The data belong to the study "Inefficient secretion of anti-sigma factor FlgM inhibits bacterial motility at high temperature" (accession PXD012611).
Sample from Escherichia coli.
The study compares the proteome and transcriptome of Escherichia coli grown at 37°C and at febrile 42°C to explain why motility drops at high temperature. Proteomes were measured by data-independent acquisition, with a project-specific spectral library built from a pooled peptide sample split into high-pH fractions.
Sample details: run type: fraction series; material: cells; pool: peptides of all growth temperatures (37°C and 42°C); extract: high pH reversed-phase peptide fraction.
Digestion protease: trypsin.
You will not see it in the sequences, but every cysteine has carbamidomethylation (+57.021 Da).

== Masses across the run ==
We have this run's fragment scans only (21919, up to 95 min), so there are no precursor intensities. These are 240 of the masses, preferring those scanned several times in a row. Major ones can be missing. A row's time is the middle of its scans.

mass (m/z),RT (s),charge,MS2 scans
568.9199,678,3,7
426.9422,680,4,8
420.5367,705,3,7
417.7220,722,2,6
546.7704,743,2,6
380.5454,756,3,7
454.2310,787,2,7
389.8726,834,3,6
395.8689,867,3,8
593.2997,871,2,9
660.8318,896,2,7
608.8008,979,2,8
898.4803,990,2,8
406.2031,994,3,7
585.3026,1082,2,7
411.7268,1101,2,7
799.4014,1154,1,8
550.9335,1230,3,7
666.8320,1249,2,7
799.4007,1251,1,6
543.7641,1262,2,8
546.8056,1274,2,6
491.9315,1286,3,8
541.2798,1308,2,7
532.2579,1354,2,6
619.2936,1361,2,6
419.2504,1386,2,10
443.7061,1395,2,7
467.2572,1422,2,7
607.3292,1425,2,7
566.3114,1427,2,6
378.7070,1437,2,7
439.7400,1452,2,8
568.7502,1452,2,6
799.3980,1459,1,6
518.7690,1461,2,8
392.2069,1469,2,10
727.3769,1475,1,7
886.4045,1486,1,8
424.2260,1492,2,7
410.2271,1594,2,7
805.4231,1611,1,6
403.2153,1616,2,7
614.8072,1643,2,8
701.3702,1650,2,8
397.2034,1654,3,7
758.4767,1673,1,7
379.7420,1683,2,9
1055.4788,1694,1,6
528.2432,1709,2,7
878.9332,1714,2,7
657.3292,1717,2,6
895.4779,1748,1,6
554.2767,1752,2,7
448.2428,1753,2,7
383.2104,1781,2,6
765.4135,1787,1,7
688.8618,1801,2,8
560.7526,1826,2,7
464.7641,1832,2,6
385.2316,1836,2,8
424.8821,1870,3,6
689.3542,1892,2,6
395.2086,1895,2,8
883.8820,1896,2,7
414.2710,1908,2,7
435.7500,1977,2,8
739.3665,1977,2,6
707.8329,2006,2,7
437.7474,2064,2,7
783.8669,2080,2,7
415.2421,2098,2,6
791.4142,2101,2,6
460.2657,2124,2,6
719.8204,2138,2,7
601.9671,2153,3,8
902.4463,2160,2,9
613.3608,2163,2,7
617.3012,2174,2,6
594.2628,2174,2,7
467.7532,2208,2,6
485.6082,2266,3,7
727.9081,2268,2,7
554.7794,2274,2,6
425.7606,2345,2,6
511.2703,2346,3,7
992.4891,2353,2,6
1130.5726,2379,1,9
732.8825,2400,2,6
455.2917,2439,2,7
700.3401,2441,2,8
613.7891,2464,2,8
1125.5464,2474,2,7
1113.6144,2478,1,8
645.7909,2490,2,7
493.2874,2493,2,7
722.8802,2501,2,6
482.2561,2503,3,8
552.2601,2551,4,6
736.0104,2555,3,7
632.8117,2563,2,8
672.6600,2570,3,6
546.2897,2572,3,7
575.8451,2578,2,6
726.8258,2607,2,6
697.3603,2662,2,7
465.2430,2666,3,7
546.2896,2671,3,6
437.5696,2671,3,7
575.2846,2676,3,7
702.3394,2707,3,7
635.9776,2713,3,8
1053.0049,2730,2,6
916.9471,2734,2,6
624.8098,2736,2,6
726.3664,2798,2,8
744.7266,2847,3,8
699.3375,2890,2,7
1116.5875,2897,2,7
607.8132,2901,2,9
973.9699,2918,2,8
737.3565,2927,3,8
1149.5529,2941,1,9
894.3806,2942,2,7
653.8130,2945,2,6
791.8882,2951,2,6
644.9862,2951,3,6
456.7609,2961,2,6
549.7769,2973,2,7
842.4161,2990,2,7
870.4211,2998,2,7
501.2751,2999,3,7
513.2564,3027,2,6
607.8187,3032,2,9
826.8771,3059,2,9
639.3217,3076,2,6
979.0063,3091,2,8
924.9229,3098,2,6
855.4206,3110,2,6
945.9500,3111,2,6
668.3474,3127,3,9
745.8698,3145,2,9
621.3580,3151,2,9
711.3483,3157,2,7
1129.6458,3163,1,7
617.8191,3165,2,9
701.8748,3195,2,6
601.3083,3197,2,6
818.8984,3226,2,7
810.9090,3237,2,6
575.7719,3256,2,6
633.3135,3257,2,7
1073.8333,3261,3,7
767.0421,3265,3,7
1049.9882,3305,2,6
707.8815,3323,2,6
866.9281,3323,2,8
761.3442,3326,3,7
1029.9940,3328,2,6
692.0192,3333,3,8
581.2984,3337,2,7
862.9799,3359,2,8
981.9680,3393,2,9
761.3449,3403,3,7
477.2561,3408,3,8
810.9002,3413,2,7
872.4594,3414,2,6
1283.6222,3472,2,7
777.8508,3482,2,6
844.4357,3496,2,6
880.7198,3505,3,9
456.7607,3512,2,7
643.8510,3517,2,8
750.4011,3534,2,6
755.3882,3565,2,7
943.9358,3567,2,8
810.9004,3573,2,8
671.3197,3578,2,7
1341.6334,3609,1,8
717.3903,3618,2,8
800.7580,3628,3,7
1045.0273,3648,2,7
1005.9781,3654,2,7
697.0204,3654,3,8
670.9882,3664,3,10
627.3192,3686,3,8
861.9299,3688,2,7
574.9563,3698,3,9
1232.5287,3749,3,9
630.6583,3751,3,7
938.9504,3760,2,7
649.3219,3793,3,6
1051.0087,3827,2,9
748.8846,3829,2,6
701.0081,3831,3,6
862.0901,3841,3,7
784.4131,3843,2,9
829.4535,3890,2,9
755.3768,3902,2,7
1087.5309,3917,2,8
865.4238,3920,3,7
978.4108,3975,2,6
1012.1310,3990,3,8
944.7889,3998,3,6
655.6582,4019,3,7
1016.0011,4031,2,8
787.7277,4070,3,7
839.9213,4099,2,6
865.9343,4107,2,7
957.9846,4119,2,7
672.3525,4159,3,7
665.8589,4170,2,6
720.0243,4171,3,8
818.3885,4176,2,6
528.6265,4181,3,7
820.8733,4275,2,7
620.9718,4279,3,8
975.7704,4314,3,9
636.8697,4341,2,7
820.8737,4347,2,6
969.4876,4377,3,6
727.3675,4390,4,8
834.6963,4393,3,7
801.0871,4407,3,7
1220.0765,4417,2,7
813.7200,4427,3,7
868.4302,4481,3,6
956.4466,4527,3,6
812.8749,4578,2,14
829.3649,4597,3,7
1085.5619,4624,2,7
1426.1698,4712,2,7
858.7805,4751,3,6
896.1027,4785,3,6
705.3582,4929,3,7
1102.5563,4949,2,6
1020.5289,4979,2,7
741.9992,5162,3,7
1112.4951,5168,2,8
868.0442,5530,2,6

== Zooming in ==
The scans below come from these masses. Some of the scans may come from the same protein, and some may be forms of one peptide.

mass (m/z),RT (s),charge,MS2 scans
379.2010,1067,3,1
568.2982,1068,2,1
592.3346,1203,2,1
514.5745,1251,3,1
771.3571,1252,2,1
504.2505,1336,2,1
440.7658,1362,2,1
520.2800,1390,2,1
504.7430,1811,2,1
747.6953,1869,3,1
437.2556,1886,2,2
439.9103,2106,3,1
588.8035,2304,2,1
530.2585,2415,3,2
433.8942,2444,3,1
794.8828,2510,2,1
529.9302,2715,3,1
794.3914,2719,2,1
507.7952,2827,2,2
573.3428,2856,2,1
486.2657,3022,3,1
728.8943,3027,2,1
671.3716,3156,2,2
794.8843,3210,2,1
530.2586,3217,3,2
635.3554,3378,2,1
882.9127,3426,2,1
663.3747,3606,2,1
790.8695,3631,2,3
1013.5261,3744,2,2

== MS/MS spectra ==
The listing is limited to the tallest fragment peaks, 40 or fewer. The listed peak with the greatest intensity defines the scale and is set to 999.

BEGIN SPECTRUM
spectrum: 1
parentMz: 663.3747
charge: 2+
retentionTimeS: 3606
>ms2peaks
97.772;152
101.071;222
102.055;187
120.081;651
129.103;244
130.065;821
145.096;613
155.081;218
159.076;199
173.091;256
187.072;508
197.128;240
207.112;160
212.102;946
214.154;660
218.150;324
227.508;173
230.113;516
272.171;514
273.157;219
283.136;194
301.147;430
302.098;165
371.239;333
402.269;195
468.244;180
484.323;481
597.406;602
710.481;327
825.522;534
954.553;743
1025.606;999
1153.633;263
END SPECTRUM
Labelled peaks: 272.171 -> y2, 371.239 -> y3, 484.323 -> y4, 597.406 -> y5, 710.481 -> y6, 825.522 -> y7, 954.553 -> y8, 1025.606 -> y9, 173.091 -> b2, 230.113 -> b3, 301.147 -> b4, 155.081 -> b2-H2O, 212.102 -> b3-H2O, 283.136 -> b4-H2O, 145.096 -> a2, 273.157 -> a4, 159.076 -> internal TG, 102.055 -> Imm-E
Ranking:
  ATGAAEDLLIVRP 99%
Protein: Alpha-2-macroglobulin (yfhM, P76578)

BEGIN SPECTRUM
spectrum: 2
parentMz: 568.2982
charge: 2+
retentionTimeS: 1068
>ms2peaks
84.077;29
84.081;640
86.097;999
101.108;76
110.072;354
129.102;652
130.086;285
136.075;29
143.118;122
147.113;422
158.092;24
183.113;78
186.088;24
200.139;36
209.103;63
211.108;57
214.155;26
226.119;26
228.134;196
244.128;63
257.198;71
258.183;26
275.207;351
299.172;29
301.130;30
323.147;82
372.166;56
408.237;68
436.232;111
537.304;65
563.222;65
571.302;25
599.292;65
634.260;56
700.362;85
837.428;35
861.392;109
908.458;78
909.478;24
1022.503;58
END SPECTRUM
Labelled peaks: 147.113 -> y1, 275.207 -> y2, 537.304 -> y4, 700.362 -> y5, 837.428 -> y6, 908.458 -> y7, 1022.503 -> y8, 228.134 -> b2, 299.172 -> b3, 436.232 -> b4, 599.292 -> b5, 861.392 -> b7, 129.102 -> y1-H2O, 130.086 -> y1-NH3, 257.198 -> y2-H2O, 258.183 -> y2-NH3, 211.108 -> b2-NH3, 200.139 -> a2, 408.237 -> a4, 571.302 -> a5, 158.092 -> internal NA-CO, 186.088 -> internal NA, 209.103 -> internal AH, 244.128 -> internal DK, 301.130 -> internal HY, 323.147 -> internal NAH, 372.166 -> internal AHY, 563.222 -> internal HYFD, 84.081 -> Imm-K-NH3, 86.097 -> Imm-L/I, 101.108 -> Imm-K, 110.072 -> Imm-H, 136.075 -> Imm-Y
Ranking:
  INAHYFDKK 99%
Protein: N-acetylneuraminate epimerase (nanM, P39371)

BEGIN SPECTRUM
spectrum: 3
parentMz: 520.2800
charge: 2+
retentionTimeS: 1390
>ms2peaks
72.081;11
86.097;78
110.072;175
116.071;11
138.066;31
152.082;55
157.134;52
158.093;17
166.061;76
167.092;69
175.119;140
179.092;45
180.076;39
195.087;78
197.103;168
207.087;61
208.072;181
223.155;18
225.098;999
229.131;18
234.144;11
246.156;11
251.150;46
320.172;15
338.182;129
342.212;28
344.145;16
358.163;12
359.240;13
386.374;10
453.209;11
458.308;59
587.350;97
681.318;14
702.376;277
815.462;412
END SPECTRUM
Labelled peaks: 175.119 -> y1, 246.156 -> y2, 359.240 -> y3, 458.308 -> y4, 587.350 -> y5, 702.376 -> y6, 815.462 -> y7, 225.098 -> b2, 338.182 -> b3, 453.209 -> b4, 681.318 -> b6, 158.093 -> y1-NH3, 229.131 -> y2-NH3, 342.212 -> y3-NH3, 207.087 -> b2-H2O, 320.172 -> b3-H2O, 197.103 -> a2, 223.155 -> internal HL-CO, 251.150 -> internal HL, 344.145 -> internal DEV, 358.163 -> internal LDE, 72.081 -> Imm-V, 86.097 -> Imm-L/I, 110.072 -> Imm-H
Ranking:
  SHLDEVIAR 99%
Protein: Uncharacterized protein YdcY (ydcY, P64457)

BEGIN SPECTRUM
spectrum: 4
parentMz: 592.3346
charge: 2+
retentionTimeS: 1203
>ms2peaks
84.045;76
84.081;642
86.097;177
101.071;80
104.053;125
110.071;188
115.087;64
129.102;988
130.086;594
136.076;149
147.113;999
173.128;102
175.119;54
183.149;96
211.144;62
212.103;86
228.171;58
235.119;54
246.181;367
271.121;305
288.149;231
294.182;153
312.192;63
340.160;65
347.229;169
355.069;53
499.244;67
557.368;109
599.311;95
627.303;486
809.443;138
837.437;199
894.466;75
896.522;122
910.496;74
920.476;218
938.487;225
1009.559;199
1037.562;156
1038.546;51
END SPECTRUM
Labelled peaks: 147.113 -> y1, 246.181 -> y2, 347.229 -> y3, 557.368 -> y5, 896.522 -> y8, 288.149 -> b2, 499.244 -> b4, 627.303 -> b5, 837.437 -> b7, 938.487 -> b8, 1037.562 -> b9, 129.102 -> y1-H2O, 130.086 -> y1-NH3, 228.171 -> y2-H2O, 271.121 -> b2-NH3, 920.476 -> b8-H2O, 599.311 -> a5, 809.443 -> a7, 910.496 -> a8, 1009.559 -> a9, 183.149 -> internal PL-CO, 211.144 -> internal PL, 212.103 -> internal PN, 294.182 -> internal PLT-H2O, 312.192 -> internal PLT, 340.160 -> internal PNQ, 84.045 -> Imm-Q-NH3, 84.081 -> Imm-K-NH3, 86.097 -> Imm-L/I, 101.071 -> Imm-Q, 104.053 -> Imm-M
Ranking:
  MRPNQPLTVK 99%
Protein: Alpha-2-macroglobulin (yfhM, P76578)

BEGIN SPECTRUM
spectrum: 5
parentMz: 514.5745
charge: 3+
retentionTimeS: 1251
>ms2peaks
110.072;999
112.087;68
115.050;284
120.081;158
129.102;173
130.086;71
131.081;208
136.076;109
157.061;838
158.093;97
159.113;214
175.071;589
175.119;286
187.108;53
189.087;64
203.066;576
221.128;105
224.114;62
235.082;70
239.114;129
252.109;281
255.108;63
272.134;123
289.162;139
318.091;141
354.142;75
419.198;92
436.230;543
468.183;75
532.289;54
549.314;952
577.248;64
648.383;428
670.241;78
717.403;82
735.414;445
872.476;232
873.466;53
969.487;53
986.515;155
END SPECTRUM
Labelled peaks: 175.119 -> y1, 289.162 -> y2, 436.230 -> y3, 549.314 -> y4, 648.383 -> y5, 735.414 -> y6, 872.476 -> y7, 986.515 -> y8, 203.066 -> b2, 318.091 -> b3, 670.241 -> b6, 158.093 -> y1-NH3, 272.134 -> y2-NH3, 532.289 -> y4-NH3, 717.403 -> y6-H2O, 969.487 -> y8-NH3, 175.071 -> a2, 159.113 -> internal SV-CO, 187.108 -> internal SV, 224.114 -> internal HN-CO, 239.114 -> internal TH, 252.109 -> internal HN, 354.142 -> internal DTH, 468.183 -> internal DTHN, 110.072 -> Imm-H, 112.087 -> Imm-R-NH3, 120.081 -> Imm-F
Ranking:
  SDDTHNHSVLFNR 99%
Protein: Xaa-Pro aminopeptidase (pepP, P15034)

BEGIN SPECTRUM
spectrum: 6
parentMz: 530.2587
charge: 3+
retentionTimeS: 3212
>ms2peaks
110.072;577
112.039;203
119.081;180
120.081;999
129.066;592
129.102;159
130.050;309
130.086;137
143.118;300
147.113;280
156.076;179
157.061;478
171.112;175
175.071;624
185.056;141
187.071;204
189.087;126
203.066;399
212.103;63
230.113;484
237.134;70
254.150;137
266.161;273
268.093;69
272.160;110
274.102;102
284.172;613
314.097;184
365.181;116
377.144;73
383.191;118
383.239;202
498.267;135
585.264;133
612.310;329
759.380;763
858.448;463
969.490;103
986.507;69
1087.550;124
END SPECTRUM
Labelled peaks: 147.113 -> y1, 284.172 -> y2, 383.239 -> y3, 498.267 -> y4, 612.310 -> y5, 759.380 -> y6, 858.448 -> y7, 986.507 -> y8, 1087.550 -> y9, 203.066 -> b2, 129.102 -> y1-H2O, 130.086 -> y1-NH3, 266.161 -> y2-H2O, 969.490 -> y8-NH3, 185.056 -> b2-H2O, 314.097 -> b3-H2O, 175.071 -> a2, 143.118 -> internal GL-CO, 171.112 -> internal GL, 187.071 -> internal EG, 212.103 -> internal TQ-H2O, 230.113 -> internal TQ, 237.134 -> internal VH, 254.150 -> internal GLT-H2O, 272.160 -> internal GLT, 274.102 -> internal SEG, 377.144 -> internal FND, 110.072 -> Imm-H, 120.081 -> Imm-F
Ranking:
  N(deam)SEGLTQVFNDVHK 95%
Protein: N-acetylneuraminate epimerase (nanM, P39371)

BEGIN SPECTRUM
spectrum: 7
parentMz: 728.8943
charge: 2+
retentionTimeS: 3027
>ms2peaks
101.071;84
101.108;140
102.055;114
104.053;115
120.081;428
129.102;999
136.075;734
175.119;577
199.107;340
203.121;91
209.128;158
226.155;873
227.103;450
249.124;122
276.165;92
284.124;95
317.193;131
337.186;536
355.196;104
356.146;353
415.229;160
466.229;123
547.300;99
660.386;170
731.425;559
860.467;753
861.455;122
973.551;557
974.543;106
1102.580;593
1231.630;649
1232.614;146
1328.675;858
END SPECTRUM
Labelled peaks: 175.119 -> y1, 317.193 -> y3, 547.300 -> y5, 660.386 -> y6, 731.425 -> y7, 860.467 -> y8, 973.551 -> y9, 1102.580 -> y10, 1231.630 -> y11, 1328.675 -> y12, 226.155 -> b2, 355.196 -> b3, 209.128 -> b2-NH3, 337.186 -> b3-H2O, 466.229 -> b4-H2O, 101.108 -> a1, 199.107 -> internal PE-CO, 227.103 -> internal PE, 356.146 -> internal PEE, 102.055 -> Imm-E, 104.053 -> Imm-M
Ranking:
  KPEEIEALMVAAR 99%
Protein: Xaa-Pro aminopeptidase (pepP, P15034)

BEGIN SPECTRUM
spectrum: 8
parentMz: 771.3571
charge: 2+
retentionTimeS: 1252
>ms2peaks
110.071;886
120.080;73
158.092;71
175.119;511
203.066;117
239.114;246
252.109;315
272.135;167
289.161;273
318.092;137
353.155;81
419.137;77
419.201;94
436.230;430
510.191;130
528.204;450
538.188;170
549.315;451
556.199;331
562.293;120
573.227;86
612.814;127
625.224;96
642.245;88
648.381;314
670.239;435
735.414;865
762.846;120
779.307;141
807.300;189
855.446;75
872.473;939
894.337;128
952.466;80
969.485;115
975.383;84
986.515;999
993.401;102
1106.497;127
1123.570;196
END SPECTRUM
Same neutral mass as scan 5, in a different charge state and at about the same time. Shared peaks include scan 5's y1, y2, y3, y4, y5, y6, y7 and y8.
Labelled peaks: 175.119 -> y1, 289.161 -> y2, 436.230 -> y3, 549.315 -> y4, 648.381 -> y5, 735.414 -> y6, 872.473 -> y7, 986.515 -> y8, 1123.570 -> y9, 562.293 -> y9^2, 612.814 -> y10^2, 203.066 -> b2, 318.092 -> b3, 419.137 -> b4, 556.199 -> b5, 670.239 -> b6, 807.300 -> b7, 894.337 -> b8, 993.401 -> b9, 158.092 -> y1-NH3, 272.135 -> y2-NH3, 419.201 -> y3-NH3, 855.446 -> y7-NH3, 969.485 -> y8-NH3, 538.188 -> b5-H2O, 975.383 -> b9-H2O, 528.204 -> a5, 642.245 -> a6, 779.307 -> a7, 762.846 -> precursor-NH3^2, 239.114 -> internal TH, 252.109 -> internal HN, 353.155 -> internal THN, 110.071 -> Imm-H, 120.080 -> Imm-F
Ranking:
  SDDTHNHSVLFNR 99%
Protein: Xaa-Pro aminopeptidase (pepP, P15034)

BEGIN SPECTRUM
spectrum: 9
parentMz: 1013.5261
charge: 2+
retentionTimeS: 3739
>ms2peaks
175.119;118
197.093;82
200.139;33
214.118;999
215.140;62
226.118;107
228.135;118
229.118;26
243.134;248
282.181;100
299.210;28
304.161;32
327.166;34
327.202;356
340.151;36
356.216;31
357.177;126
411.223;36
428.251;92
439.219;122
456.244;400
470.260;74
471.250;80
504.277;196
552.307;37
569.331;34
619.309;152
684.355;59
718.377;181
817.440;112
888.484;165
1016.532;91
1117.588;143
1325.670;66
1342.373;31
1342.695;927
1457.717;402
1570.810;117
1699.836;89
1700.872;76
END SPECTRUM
Labelled peaks: 175.119 -> y1, 304.161 -> y2, 504.277 -> y4, 619.309 -> y5, 718.377 -> y6, 817.440 -> y7, 888.484 -> y8, 1016.532 -> y9, 1117.588 -> y10, 1342.695 -> y12, 1457.717 -> y13, 1570.810 -> y14, 1699.836 -> y15, 214.118 -> b2, 327.202 -> b3, 456.244 -> b4, 569.331 -> b5, 684.355 -> b6, 1325.670 -> y12-NH3, 197.093 -> b2-NH3, 439.219 -> b4-NH3, 552.307 -> b5-NH3, 299.210 -> a3, 428.251 -> a4, 200.139 -> internal NI-CO, 215.140 -> internal IE-CO, 226.118 -> internal PQ, 228.135 -> internal NI, 229.118 -> internal ID, 243.134 -> internal IE, 327.166 -> internal PQT, 356.216 -> internal IEI, 357.177 -> internal NIE, 470.260 -> internal NIEI
Ranking:
  VNIEIDPQTQAVVDTVER 99%
Protein: Riboflavin synthase (ribC, P0AFU8)

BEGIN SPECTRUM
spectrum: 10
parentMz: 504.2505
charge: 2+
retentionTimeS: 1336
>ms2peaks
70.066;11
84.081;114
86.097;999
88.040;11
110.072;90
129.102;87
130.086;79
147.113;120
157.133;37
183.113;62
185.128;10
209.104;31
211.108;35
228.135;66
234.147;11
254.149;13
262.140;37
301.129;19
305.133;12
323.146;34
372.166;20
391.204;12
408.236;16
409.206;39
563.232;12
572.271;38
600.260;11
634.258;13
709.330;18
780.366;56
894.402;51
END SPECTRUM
Against scan 2, the neutral mass is about 128.10 Da lighter. The peaks in common include scan 2's b2 and y1. Shifted by that mass: that scan's y4 to 409.206 (y3 here), y5 to 572.271 (y4 here), y6 to 709.330 (y5 here), y7 to 780.366 (y6 here), y8 to 894.402 (y7 here).
Labelled peaks: 147.113 -> y1, 262.140 -> y2, 409.206 -> y3, 572.271 -> y4, 709.330 -> y5, 780.366 -> y6, 894.402 -> y7, 228.135 -> b2, 129.102 -> y1-H2O, 130.086 -> y1-NH3, 211.108 -> b2-NH3, 209.104 -> internal AH, 301.129 -> internal HY, 323.146 -> internal NAH, 372.166 -> internal AHY, 84.081 -> Imm-K-NH3, 86.097 -> Imm-L/I, 88.040 -> Imm-D, 110.072 -> Imm-H
Ranking:
  INAHYFDK 99%
Protein: N-acetylneuraminate epimerase (nanM, P39371)

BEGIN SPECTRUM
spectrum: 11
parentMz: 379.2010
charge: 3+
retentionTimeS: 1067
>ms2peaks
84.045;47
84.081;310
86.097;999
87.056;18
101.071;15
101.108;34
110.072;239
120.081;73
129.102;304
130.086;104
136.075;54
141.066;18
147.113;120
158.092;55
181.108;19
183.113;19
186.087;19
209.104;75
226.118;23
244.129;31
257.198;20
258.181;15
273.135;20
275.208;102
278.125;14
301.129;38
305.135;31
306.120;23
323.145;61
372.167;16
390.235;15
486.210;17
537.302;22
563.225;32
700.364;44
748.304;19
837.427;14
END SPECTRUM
Same neutral mass as scan 2, at another charge and at about the same time. Shared peaks include scan 2's y1, y2, y4, y5 and y6.
Labelled peaks: 147.113 -> y1, 275.208 -> y2, 390.235 -> y3, 537.302 -> y4, 700.364 -> y5, 837.427 -> y6, 129.102 -> y1-H2O, 130.086 -> y1-NH3, 257.198 -> y2-H2O, 258.181 -> y2-NH3, 158.092 -> internal NA-CO, 181.108 -> internal AH-CO, 186.087 -> internal NA, 209.104 -> internal AH, 244.129 -> internal DK, 273.135 -> internal HY-CO, 301.129 -> internal HY, 323.145 -> internal NAH, 372.167 -> internal AHY, 486.210 -> internal NAHY, 563.225 -> internal HYFD, 84.081 -> Imm-K-NH3, 86.097 -> Imm-L/I, 87.056 -> Imm-N, 101.108 -> Imm-K, 110.072 -> Imm-H, 120.081 -> Imm-F, 136.075 -> Imm-Y
Ranking:
  INAHYFDKK 99%
Protein: N-acetylneuraminate epimerase (nanM, P39371)

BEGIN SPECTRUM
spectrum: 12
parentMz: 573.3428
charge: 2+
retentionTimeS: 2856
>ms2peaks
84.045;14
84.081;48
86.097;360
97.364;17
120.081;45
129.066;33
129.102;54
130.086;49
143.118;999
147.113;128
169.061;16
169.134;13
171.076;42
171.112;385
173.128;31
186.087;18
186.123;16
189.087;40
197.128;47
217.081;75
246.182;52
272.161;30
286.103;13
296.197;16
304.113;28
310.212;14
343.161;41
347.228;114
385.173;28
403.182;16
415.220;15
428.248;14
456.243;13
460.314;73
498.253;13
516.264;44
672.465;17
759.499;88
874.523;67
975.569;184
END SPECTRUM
Labelled peaks: 147.113 -> y1, 246.182 -> y2, 347.228 -> y3, 460.314 -> y4, 672.465 -> y6, 759.499 -> y7, 874.523 -> y8, 975.569 -> y9, 171.112 -> b2, 272.161 -> b3, 129.102 -> y1-H2O, 130.086 -> y1-NH3, 143.118 -> a2, 189.087 -> internal TD-CO, 217.081 -> internal TD, 286.103 -> internal TDS-H2O, 304.113 -> internal TDS, 403.182 -> internal VTDS, 415.220 -> internal DSVL, 84.081 -> Imm-K-NH3, 86.097 -> Imm-L/I
Ranking:
  AVTDSVLITVK 99%
Protein: N-acetylneuraminate epimerase (nanM, P39371)

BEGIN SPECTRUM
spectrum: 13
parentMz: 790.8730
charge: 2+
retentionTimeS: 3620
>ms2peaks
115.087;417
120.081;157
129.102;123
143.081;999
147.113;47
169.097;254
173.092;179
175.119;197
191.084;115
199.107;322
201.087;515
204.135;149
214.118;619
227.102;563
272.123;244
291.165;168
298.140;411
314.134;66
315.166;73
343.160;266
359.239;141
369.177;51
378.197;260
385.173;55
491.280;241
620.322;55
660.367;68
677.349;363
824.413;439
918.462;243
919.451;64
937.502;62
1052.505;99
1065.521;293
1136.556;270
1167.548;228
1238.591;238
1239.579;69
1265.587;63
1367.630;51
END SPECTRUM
Labelled peaks: 147.113 -> y1, 204.135 -> y2, 291.165 -> y3, 378.197 -> y4, 491.280 -> y5, 620.322 -> y6, 677.349 -> y7, 824.413 -> y8, 937.502 -> y9, 1167.548 -> y11, 1238.591 -> y12, 1367.630 -> y13, 143.081 -> b2, 214.118 -> b3, 343.160 -> b4, 129.102 -> y1-H2O, 115.087 -> a2, 315.166 -> a4, 173.092 -> internal AE-CO, 201.087 -> internal AE, 272.123 -> internal AAE, 120.081 -> Imm-F
Ranking:
  AAAEADDIFGELSSGK 99%
Protein: Tol-Pal system protein TolA (tolA, P19934)
Another precursor seems to contribute: MSPEAFEESVDAIR, 2+, precursor 790.87. Ions: 175.119 -> y1, 359.239 -> y3, 660.367 -> y6, 1065.521 -> y9, 1136.556 -> y10

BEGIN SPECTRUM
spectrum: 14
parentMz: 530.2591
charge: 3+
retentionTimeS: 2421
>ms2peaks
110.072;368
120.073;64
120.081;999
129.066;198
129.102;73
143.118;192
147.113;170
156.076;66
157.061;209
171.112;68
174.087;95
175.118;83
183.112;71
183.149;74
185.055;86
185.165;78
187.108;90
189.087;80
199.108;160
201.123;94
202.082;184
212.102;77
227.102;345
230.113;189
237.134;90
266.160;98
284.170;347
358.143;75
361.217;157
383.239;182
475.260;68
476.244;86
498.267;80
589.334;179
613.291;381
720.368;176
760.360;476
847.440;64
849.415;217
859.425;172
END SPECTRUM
Same precursor as scan 6, but 13 min earlier. A modification may sit on another residue here, which would move the fragments between the two sites. Shared peaks include that scan's y1, y2, y3 and y4.
Labelled peaks: 147.113 -> y1, 284.170 -> y2, 383.239 -> y3, 498.267 -> y4, 613.291 -> y5, 760.360 -> y6, 859.425 -> y7, 202.082 -> b2, 129.102 -> y1-H2O, 266.160 -> y2-H2O, 185.055 -> b2-NH3, 174.087 -> a2, 143.118 -> internal GL-CO, 171.112 -> internal GL, 212.102 -> internal TQ-H2O, 230.113 -> internal TQ, 237.134 -> internal VH, 110.072 -> Imm-H, 120.081 -> Imm-F
Ranking:
  NSEGLTQVFN(deam)DVHK 99%
Protein: N-acetylneuraminate epimerase (nanM, P39371)

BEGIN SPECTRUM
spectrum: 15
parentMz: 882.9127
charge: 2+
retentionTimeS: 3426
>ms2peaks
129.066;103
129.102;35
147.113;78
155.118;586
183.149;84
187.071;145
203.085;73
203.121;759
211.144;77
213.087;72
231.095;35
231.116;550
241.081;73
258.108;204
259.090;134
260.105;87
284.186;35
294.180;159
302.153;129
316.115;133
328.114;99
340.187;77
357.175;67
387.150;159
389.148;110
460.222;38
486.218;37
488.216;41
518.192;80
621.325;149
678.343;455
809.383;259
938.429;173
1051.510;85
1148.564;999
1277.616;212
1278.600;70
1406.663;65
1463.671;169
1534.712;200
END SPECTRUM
Labelled peaks: 147.113 -> y1, 294.180 -> y2, 621.325 -> y5, 678.343 -> y6, 809.383 -> y7, 938.429 -> y8, 1051.510 -> y9, 1148.564 -> y10, 1277.616 -> y11, 1406.663 -> y12, 1463.671 -> y13, 1534.712 -> y14, 231.116 -> b2, 302.153 -> b3, 488.216 -> b5, 129.102 -> y1-H2O, 203.121 -> a2, 460.222 -> a5, 129.066 -> internal AG, 183.149 -> internal PL-CO, 187.071 -> internal GE, 203.085 -> internal MA, 211.144 -> internal PL, 213.087 -> internal TE-H2O, 231.095 -> internal TE, 241.081 -> internal EE-H2O, 258.108 -> internal AGE, 259.090 -> internal EE, 260.105 -> internal MAG, 316.115 -> internal GEE, 340.187 -> internal EPL, 387.150 -> internal AGEE, 389.148 -> internal MAGE
Ranking:
  VMAGEEPLEMGPTEFK 99%
Protein: Phosphate regulon transcriptional regulatory protein PhoB (phoB, P0AFJ6)

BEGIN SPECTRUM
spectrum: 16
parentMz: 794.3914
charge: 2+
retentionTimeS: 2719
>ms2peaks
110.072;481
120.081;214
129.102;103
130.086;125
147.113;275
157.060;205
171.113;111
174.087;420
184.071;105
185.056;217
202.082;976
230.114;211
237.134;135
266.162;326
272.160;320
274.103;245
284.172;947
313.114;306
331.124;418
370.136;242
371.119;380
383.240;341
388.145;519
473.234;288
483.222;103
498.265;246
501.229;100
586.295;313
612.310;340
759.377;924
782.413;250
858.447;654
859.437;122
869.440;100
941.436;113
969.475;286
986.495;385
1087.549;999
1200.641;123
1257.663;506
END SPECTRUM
Relative to scan 6, the neutral mass is about 0.99 Da lighter. The peaks in common include scan 6's y2, y3, y4, y5, y6, y7, y8 and y9. Shifted by that mass: scan 6's b2 to 202.082.
Labelled peaks: 147.113 -> y1, 284.172 -> y2, 383.240 -> y3, 498.265 -> y4, 612.310 -> y5, 759.377 -> y6, 858.447 -> y7, 986.495 -> y8, 1087.549 -> y9, 1200.641 -> y10, 1257.663 -> y11, 202.082 -> b2, 331.124 -> b3, 388.145 -> b4, 501.229 -> b5, 129.102 -> y1-H2O, 130.086 -> y1-NH3, 266.162 -> y2-H2O, 969.475 -> y8-NH3, 184.071 -> b2-H2O, 185.056 -> b2-NH3, 313.114 -> b3-H2O, 370.136 -> b4-H2O, 371.119 -> b4-NH3, 483.222 -> b5-H2O, 174.087 -> a2, 473.234 -> a5, 171.113 -> internal GL, 230.114 -> internal TQ, 237.134 -> internal VH, 272.160 -> internal GLT, 274.103 -> internal SEG, 110.072 -> Imm-H, 120.081 -> Imm-F
Ranking:
  NSEGLTQVFNDVHK 99%
Protein: N-acetylneuraminate epimerase (nanM, P39371)

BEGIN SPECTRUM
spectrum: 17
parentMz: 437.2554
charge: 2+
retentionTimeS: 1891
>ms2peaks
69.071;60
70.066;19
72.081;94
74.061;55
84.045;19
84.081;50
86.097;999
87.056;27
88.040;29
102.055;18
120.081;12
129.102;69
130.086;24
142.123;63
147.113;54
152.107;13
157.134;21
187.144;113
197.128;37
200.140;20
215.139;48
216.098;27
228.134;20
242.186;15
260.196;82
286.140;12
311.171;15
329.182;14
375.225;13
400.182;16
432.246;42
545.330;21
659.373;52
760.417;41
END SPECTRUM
Labelled peaks: 147.113 -> y1, 260.196 -> y2, 375.225 -> y3, 432.246 -> y4, 545.330 -> y5, 659.373 -> y6, 760.417 -> y7, 215.139 -> b2, 329.182 -> b3, 129.102 -> y1-H2O, 130.086 -> y1-NH3, 242.186 -> y2-H2O, 197.128 -> b2-H2O, 311.171 -> b3-H2O, 187.144 -> a2, 200.140 -> internal NL-CO, 216.098 -> internal TN, 228.134 -> internal NL, 286.140 -> internal LGD, 400.182 -> internal NLGD, 74.061 -> Imm-T, 84.081 -> Imm-K-NH3, 86.097 -> Imm-L/I, 87.056 -> Imm-N, 88.040 -> Imm-D
Ranking:
  ITNLGDLK 99%
Protein: Riboflavin synthase (ribC, P0AFU8)

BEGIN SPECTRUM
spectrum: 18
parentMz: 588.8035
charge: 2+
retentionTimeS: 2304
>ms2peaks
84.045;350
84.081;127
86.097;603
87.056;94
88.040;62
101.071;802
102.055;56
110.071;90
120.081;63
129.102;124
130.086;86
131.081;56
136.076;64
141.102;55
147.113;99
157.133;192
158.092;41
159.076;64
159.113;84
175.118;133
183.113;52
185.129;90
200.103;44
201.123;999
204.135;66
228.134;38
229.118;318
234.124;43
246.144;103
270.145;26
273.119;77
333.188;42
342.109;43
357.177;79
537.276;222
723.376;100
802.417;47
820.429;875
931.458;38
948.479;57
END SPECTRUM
Labelled peaks: 175.118 -> y1, 333.188 -> y3, 537.276 -> y5, 723.376 -> y7, 820.429 -> y8, 948.479 -> y9, 229.118 -> b2, 357.177 -> b3, 158.092 -> y1-NH3, 802.417 -> y8-H2O, 931.458 -> y9-NH3, 88.040 -> a1, 201.123 -> a2, 131.081 -> internal AS-CO, 159.076 -> internal AS, 84.045 -> Imm-Q-NH3, 86.097 -> Imm-L/I, 101.071 -> Imm-Q, 120.081 -> Imm-F
Ranking:
  DIQPSVGFASR 99%
Protein: Alpha-2-macroglobulin (yfhM, P76578)

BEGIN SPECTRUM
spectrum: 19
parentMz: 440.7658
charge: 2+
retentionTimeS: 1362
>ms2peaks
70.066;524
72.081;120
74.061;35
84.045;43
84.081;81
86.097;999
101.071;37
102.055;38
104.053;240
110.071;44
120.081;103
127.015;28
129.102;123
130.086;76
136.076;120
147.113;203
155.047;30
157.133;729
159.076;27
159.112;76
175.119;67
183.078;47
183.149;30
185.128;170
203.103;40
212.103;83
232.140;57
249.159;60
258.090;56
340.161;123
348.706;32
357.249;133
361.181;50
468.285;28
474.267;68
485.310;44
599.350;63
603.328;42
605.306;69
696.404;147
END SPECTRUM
Labelled peaks: 147.113 -> y1, 357.249 -> y3, 485.310 -> y4, 599.350 -> y5, 696.404 -> y6, 348.706 -> y6^2, 185.128 -> b2, 129.102 -> y1-H2O, 130.086 -> y1-NH3, 468.285 -> y4-NH3, 603.328 -> b6-H2O, 157.133 -> a2, 212.103 -> internal PN, 340.161 -> internal PNQ, 70.066 -> Imm-P, 84.045 -> Imm-Q-NH3, 84.081 -> Imm-K-NH3, 86.097 -> Imm-L/I, 101.071 -> Imm-Q
Ranking:
  ALPNQPIK 99%
Protein: Alpha-2-macroglobulin (yfhM, P76578)

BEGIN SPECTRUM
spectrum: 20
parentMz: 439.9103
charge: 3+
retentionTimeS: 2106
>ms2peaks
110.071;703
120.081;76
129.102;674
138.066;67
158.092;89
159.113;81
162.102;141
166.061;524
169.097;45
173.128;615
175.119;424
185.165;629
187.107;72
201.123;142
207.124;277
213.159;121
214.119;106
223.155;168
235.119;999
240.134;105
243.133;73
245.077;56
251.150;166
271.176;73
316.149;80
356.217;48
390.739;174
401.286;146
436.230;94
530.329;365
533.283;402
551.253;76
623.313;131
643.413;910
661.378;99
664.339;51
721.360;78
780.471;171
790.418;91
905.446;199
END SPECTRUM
Labelled peaks: 175.119 -> y1, 436.230 -> y3, 533.283 -> y4, 661.378 -> y5, 790.418 -> y6, 905.446 -> y7, 213.159 -> b2, 158.092 -> y1-NH3, 185.165 -> a2, 316.149 -> internal SID, 120.081 -> Imm-F
Ranking:
  LVSIDEKPNFR 99%
Protein: Riboflavin synthase (ribC, P0AFU8)

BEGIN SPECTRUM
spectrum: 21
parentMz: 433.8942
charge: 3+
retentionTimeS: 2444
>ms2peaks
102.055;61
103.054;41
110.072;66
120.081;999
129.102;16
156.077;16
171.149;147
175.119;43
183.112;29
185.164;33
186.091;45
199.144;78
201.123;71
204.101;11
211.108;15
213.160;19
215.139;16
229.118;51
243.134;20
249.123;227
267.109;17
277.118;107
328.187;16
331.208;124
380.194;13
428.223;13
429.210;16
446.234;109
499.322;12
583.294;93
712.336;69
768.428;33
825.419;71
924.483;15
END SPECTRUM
Labelled peaks: 175.119 -> y1, 331.208 -> y3, 446.234 -> y4, 583.294 -> y5, 712.336 -> y6, 825.419 -> y7, 924.483 -> y8, 277.118 -> b2, 428.223 -> y4-H2O, 429.210 -> y4-NH3, 249.123 -> a2, 171.149 -> internal VV-CO, 185.164 -> internal VL-CO, 199.144 -> internal VV, 201.123 -> internal EV-CO, 211.108 -> internal EV-H2O, 213.160 -> internal VL, 215.139 -> internal LE-CO, 229.118 -> internal EV, 243.134 -> internal LE, 267.109 -> internal EH, 328.187 -> internal EVV, 380.194 -> internal LEH, 102.055 -> Imm-E, 110.072 -> Imm-H, 120.081 -> Imm-F
Ranking:
  FEVVLEHN(deam)GVR 99%
Protein: UDP-N-acetylmuramoylalanine--D-glutamate ligase (murD, P14900)

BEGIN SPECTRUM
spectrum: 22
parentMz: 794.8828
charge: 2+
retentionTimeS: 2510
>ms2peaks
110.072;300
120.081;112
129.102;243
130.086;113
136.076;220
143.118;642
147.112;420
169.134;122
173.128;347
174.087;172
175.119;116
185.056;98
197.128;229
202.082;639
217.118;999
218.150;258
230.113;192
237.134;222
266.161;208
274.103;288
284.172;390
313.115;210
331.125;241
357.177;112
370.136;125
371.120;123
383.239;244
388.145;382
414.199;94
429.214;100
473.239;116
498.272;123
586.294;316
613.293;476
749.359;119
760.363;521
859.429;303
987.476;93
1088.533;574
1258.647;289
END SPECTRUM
The same neutral mass as scan 6, at another charge, but 12 min earlier. A modification may sit on another residue here, which would move the fragments between the two sites. Recurring here: scan 6's y1, y2, y3 and y4.
Labelled peaks: 147.112 -> y1, 284.172 -> y2, 383.239 -> y3, 498.272 -> y4, 613.293 -> y5, 760.363 -> y6, 859.429 -> y7, 1088.533 -> y9, 1258.647 -> y11, 202.082 -> b2, 331.125 -> b3, 388.145 -> b4, 129.102 -> y1-H2O, 130.086 -> y1-NH3, 266.161 -> y2-H2O, 185.056 -> b2-NH3, 313.115 -> b3-H2O, 370.136 -> b4-H2O, 371.120 -> b4-NH3, 174.087 -> a2, 230.113 -> internal TQ, 237.134 -> internal VH, 274.103 -> internal SEG, 110.072 -> Imm-H, 120.081 -> Imm-F
Ranking:
  NSEGLTQVFN(deam)DVHK 99%
Protein: N-acetylneuraminate epimerase (nanM, P39371)

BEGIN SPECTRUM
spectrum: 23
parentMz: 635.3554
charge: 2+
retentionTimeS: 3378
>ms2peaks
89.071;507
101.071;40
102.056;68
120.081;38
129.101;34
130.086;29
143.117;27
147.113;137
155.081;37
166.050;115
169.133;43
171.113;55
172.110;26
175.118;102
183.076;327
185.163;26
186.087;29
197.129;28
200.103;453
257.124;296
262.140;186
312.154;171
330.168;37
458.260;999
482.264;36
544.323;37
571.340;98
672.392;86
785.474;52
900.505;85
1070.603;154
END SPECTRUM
Labelled peaks: 147.113 -> y1, 262.140 -> y2, 458.260 -> y4, 571.340 -> y5, 672.392 -> y6, 785.474 -> y7, 900.505 -> y8, 1070.603 -> y10, 200.103 -> b2, 257.124 -> b3, 129.101 -> y1-H2O, 130.086 -> y1-NH3, 183.076 -> b2-NH3, 172.110 -> a2, 143.117 -> internal GL-CO, 169.133 -> internal PV-CO, 171.113 -> internal GL, 186.087 -> internal QG, 197.129 -> internal PV, 312.154 -> internal PVD, 330.168 -> internal DLT, 101.071 -> Imm-Q
Ranking:
  AQGLDLTIPVDK 99%
Protein: Alpha-2-macroglobulin (yfhM, P76578)

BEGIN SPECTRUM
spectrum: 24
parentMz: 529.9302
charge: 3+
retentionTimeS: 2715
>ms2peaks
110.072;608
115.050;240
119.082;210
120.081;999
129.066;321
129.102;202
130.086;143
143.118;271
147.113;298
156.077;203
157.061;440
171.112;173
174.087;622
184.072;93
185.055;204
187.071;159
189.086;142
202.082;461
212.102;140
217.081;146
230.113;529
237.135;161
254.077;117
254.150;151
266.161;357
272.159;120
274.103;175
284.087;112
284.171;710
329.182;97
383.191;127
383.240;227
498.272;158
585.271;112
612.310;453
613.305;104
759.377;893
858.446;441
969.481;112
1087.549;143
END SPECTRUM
The same neutral mass as scan 16, at another charge and at about the same time. The peaks in common include scan 16's b2, y1, y2, y3, y5, y6, y7 and y9.
Labelled peaks: 147.113 -> y1, 284.171 -> y2, 383.240 -> y3, 612.310 -> y5, 759.377 -> y6, 858.446 -> y7, 1087.549 -> y9, 202.082 -> b2, 129.102 -> y1-H2O, 130.086 -> y1-NH3, 266.161 -> y2-H2O, 969.481 -> y8-NH3, 184.072 -> b2-H2O, 185.055 -> b2-NH3, 174.087 -> a2, 143.118 -> internal GL-CO, 171.112 -> internal GL, 187.071 -> internal EG, 189.086 -> internal SE-CO, 212.102 -> internal TQ-H2O, 217.081 -> internal SE, 230.113 -> internal TQ, 237.135 -> internal VH, 254.150 -> internal GLT-H2O, 272.159 -> internal GLT, 274.103 -> internal SEG, 329.182 -> internal TQV, 110.072 -> Imm-H, 120.081 -> Imm-F
Ranking:
  NSEGLTQVFNDVHK 99%
Protein: N-acetylneuraminate epimerase (nanM, P39371)

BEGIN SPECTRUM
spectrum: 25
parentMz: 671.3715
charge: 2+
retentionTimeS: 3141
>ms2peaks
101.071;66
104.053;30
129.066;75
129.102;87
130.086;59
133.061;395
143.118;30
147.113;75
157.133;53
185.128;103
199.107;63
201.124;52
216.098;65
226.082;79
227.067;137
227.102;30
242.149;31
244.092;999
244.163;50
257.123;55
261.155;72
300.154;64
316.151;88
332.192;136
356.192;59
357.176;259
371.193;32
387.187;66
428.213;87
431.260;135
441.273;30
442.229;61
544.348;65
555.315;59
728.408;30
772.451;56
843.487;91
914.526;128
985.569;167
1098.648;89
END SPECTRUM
Labelled peaks: 147.113 -> y1, 261.155 -> y2, 332.192 -> y3, 431.260 -> y4, 544.348 -> y5, 772.451 -> y7, 843.487 -> y8, 914.526 -> y9, 985.569 -> y10, 1098.648 -> y11, 244.092 -> b2, 357.176 -> b3, 428.213 -> b4, 129.102 -> y1-H2O, 130.086 -> y1-NH3, 226.082 -> b2-H2O, 227.067 -> b2-NH3, 216.098 -> a2, 157.133 -> internal LA-CO, 185.128 -> internal LA, 242.149 -> internal QL, 300.154 -> internal ADI, 371.193 -> internal AADI, 441.273 -> internal DIIV, 101.071 -> Imm-Q
Ranking:
  DQLAAADIIVANK 99%
Protein: Zinc chaperone YeiR (yeiR, P33030)

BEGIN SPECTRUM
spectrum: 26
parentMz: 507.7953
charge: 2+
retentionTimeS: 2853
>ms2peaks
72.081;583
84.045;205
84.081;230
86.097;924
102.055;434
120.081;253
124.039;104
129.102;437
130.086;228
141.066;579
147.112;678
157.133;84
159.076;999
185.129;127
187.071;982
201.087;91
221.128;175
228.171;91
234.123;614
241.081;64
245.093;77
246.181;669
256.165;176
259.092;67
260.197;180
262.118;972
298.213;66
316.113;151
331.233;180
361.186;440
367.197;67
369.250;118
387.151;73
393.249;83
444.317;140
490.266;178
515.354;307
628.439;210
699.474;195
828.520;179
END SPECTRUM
Labelled peaks: 147.112 -> y1, 260.197 -> y2, 331.233 -> y3, 444.317 -> y4, 515.354 -> y5, 628.439 -> y6, 699.474 -> y7, 828.520 -> y8, 187.071 -> b2, 316.113 -> b3, 387.151 -> b4, 129.102 -> y1-H2O, 130.086 -> y1-NH3, 159.076 -> a2, 157.133 -> internal AI-CO, 185.129 -> internal AI, 201.087 -> internal EA, 241.081 -> internal EE-H2O, 256.165 -> internal AIA, 259.092 -> internal EE, 298.213 -> internal IAL, 369.250 -> internal AIAL, 84.045 -> Imm-E-H2O, 84.081 -> Imm-K-NH3, 86.097 -> Imm-L/I, 102.055 -> Imm-E
Ranking:
  GEEAIALALK 99%
Protein: Alpha-2-macroglobulin (yfhM, P76578)

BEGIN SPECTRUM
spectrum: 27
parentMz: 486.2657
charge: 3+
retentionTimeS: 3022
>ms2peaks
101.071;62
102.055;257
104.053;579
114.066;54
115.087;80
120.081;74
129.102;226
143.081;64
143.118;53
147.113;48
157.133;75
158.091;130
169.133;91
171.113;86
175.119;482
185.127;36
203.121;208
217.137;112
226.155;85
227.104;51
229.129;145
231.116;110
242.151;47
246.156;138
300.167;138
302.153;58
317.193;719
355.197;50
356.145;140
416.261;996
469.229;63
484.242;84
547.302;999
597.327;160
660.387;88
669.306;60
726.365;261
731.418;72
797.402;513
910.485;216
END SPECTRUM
The same neutral mass as scan 7, in a different charge state and at about the same time. Shared peaks include scan 7's b2, b3, y1, y3, y5, y6 and y7.
Labelled peaks: 175.119 -> y1, 246.156 -> y2, 317.193 -> y3, 416.261 -> y4, 547.302 -> y5, 660.387 -> y6, 731.418 -> y7, 226.155 -> b2, 355.197 -> b3, 484.242 -> b4, 597.327 -> b5, 726.365 -> b6, 797.402 -> b7, 910.485 -> b8, 158.091 -> y1-NH3, 229.129 -> y2-NH3, 300.167 -> y3-NH3, 115.087 -> internal AA-CO, 143.081 -> internal AA, 143.118 -> internal VA-CO, 157.133 -> internal AL-CO, 171.113 -> internal VA, 185.127 -> internal AL, 203.121 -> internal MV-CO, 227.104 -> internal PE, 231.116 -> internal MV, 242.151 -> internal VAA, 302.153 -> internal MVA, 356.145 -> internal PEE, 469.229 -> internal PEEI, 669.306 -> internal PEEIEA, 102.055 -> Imm-E, 104.053 -> Imm-M
Ranking:
  KPEEIEALMVAAR 99%
Protein: Xaa-Pro aminopeptidase (pepP, P15034)

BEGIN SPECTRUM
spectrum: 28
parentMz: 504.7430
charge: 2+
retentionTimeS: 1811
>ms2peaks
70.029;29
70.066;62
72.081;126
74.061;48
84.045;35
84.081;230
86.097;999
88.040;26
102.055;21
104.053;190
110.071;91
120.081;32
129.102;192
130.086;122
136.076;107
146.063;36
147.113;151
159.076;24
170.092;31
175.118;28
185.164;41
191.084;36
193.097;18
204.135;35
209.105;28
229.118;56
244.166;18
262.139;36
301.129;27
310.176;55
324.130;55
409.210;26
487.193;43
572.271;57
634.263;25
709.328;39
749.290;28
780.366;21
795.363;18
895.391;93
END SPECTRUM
Compared with scan 10, this peptide measures about 0.99 Da heavier. The peaks in common include that scan's y1, y2, y3, y4, y5 and y6. Moved by the same mass: that scan's b2 to 229.118, y7 to 895.391.
Labelled peaks: 147.113 -> y1, 262.139 -> y2, 409.210 -> y3, 572.271 -> y4, 709.328 -> y5, 780.366 -> y6, 895.391 -> y7, 229.118 -> b2, 129.102 -> y1-H2O, 130.086 -> y1-NH3, 209.105 -> internal AH, 301.129 -> internal HY, 324.130 -> internal N(deam)AH, 487.193 -> internal N(deam)AHY, 84.081 -> Imm-K-NH3, 86.097 -> Imm-L/I, 88.040 -> Imm-D, 110.071 -> Imm-H, 120.081 -> Imm-F, 136.076 -> Imm-Y
Ranking:
  IN(deam)AHYFDK 99%
Protein: N-acetylneuraminate epimerase (nanM, P39371)

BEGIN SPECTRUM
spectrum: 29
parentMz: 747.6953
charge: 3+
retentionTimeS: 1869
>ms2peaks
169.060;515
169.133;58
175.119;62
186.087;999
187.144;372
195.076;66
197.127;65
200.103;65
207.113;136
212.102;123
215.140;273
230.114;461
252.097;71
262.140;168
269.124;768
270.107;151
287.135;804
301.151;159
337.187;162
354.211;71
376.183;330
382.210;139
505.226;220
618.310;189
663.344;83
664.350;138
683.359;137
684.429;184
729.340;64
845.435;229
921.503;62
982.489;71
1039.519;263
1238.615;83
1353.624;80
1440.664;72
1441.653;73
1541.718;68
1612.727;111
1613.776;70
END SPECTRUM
Labelled peaks: 262.140 -> y2, 376.183 -> y3, 505.226 -> y4, 618.310 -> y5, 845.435 -> y7, 982.489 -> y8, 1039.519 -> y9, 1238.615 -> y11, 1353.624 -> y12, 1440.664 -> y13, 1541.718 -> y14, 186.087 -> b2, 287.135 -> b3, 729.340 -> y6-NH3, 169.060 -> b2-NH3, 269.124 -> b3-H2O, 270.107 -> b3-NH3, 382.210 -> b4-H2O, 187.144 -> internal TL-CO, 197.127 -> internal TL-H2O, 200.103 -> internal QA, 212.102 -> internal QT-H2O, 215.140 -> internal TL, 230.114 -> internal QT, 301.151 -> internal TQA
Ranking:
  GQTLTQATSDAQGHVQLENDK 99%
Protein: Alpha-2-macroglobulin (yfhM, P76578)

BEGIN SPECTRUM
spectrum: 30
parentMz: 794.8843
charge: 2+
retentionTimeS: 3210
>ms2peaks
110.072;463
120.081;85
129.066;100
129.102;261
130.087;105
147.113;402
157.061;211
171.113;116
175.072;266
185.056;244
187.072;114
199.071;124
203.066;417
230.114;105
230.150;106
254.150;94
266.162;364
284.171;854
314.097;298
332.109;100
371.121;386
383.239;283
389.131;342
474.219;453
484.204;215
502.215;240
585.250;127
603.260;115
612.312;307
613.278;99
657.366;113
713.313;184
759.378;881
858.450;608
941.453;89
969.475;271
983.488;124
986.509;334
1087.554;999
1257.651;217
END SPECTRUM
The same neutral mass as scan 6, at another charge and at about the same time. The peaks in common include scan 6's y1, y2, y3, y5, y6, y7, y8 and y9.
Labelled peaks: 147.113 -> y1, 284.171 -> y2, 383.239 -> y3, 612.312 -> y5, 759.378 -> y6, 858.450 -> y7, 986.509 -> y8, 1087.554 -> y9, 1257.651 -> y11, 203.066 -> b2, 332.109 -> b3, 389.131 -> b4, 502.215 -> b5, 603.260 -> b6, 129.102 -> y1-H2O, 130.087 -> y1-NH3, 266.162 -> y2-H2O, 969.475 -> y8-NH3, 185.056 -> b2-H2O, 314.097 -> b3-H2O, 371.121 -> b4-H2O, 484.204 -> b5-H2O, 585.250 -> b6-H2O, 713.313 -> b7-H2O, 175.072 -> a2, 474.219 -> a5, 171.113 -> internal GL, 187.072 -> internal EG, 230.114 -> internal TQ, 110.072 -> Imm-H, 120.081 -> Imm-F
Ranking:
  N(deam)SEGLTQVFNDVHK 99%
Protein: N-acetylneuraminate epimerase (nanM, P39371)

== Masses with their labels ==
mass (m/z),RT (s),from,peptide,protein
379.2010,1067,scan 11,INAHYFDKK,nanM
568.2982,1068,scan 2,INAHYFDKK,nanM
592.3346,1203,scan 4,MRPNQPLTVK,yfhM
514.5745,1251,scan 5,SDDTHNHSVLFNR,pepP
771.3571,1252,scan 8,SDDTHNHSVLFNR,pepP
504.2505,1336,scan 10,INAHYFDK,nanM
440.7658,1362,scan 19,ALPNQPIK,yfhM
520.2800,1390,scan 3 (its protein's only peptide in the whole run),SHLDEVIAR,ydcY (rests on one peptide)
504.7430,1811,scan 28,IN(deam)AHYFDK,nanM
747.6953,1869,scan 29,GQTLTQATSDAQGHVQLENDK,yfhM
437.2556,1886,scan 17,ITNLGDLK,ribC
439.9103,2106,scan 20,LVSIDEKPNFR,ribC
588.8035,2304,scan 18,DIQPSVGFASR,yfhM
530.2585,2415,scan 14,NSEGLTQVFN(deam)DVHK,nanM
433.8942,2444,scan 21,FEVVLEHN(deam)GVR,murD
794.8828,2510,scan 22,NSEGLTQVFN(deam)DVHK,nanM
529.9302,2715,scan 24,NSEGLTQVFNDVHK,nanM
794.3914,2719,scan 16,NSEGLTQVFNDVHK,nanM
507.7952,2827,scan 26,GEEAIALALK,yfhM
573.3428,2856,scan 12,AVTDSVLITVK,nanM
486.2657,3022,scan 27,KPEEIEALMVAAR,pepP
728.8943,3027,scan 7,KPEEIEALMVAAR,pepP
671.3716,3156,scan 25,DQLAAADIIVANK,yeiR
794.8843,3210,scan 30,N(deam)SEGLTQVFNDVHK,nanM
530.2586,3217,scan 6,N(deam)SEGLTQVFNDVHK,nanM
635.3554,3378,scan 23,AQGLDLTIPVDK,yfhM
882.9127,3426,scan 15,VMAGEEPLEMGPTEFK,phoB
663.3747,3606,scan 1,ATGAAEDLLIVRP,yfhM
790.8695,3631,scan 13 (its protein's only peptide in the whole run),AAAEADDIFGELSSGK,tolA (rests on one peptide)
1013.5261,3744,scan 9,VNIEIDPQTQAVVDTVER,ribC

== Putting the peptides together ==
- Scans 1, 4, 18, 19, 23, 26 and 29: 7 peptides of Alpha-2-macroglobulin (yfhM, P76578). These scans cover residues 163-173, 328-348, 416-423, 805-816, 869-878, 1359-1368 and 1641-1653 of its 1653 residues.
- Scans 2, 6, 10, 11, 12, 14, 16, 22, 24, 28 and 30: 4 peptides of N-acetylneuraminate epimerase (nanM, P39371). These scans cover residues 96-109, 171-179 and 350-360 of its 368 residues.
- Scans 5, 7, 8 and 27: 2 peptides of Xaa-Pro aminopeptidase (pepP, P15034). These scans cover residues 68-80 and 427-439 of its 441 residues.
- Scans 9, 17 and 20: 3 peptides of Riboflavin synthase (ribC, P0AFU8). These scans cover residues 12-22, 70-77 and 180-197 of its 213 residues.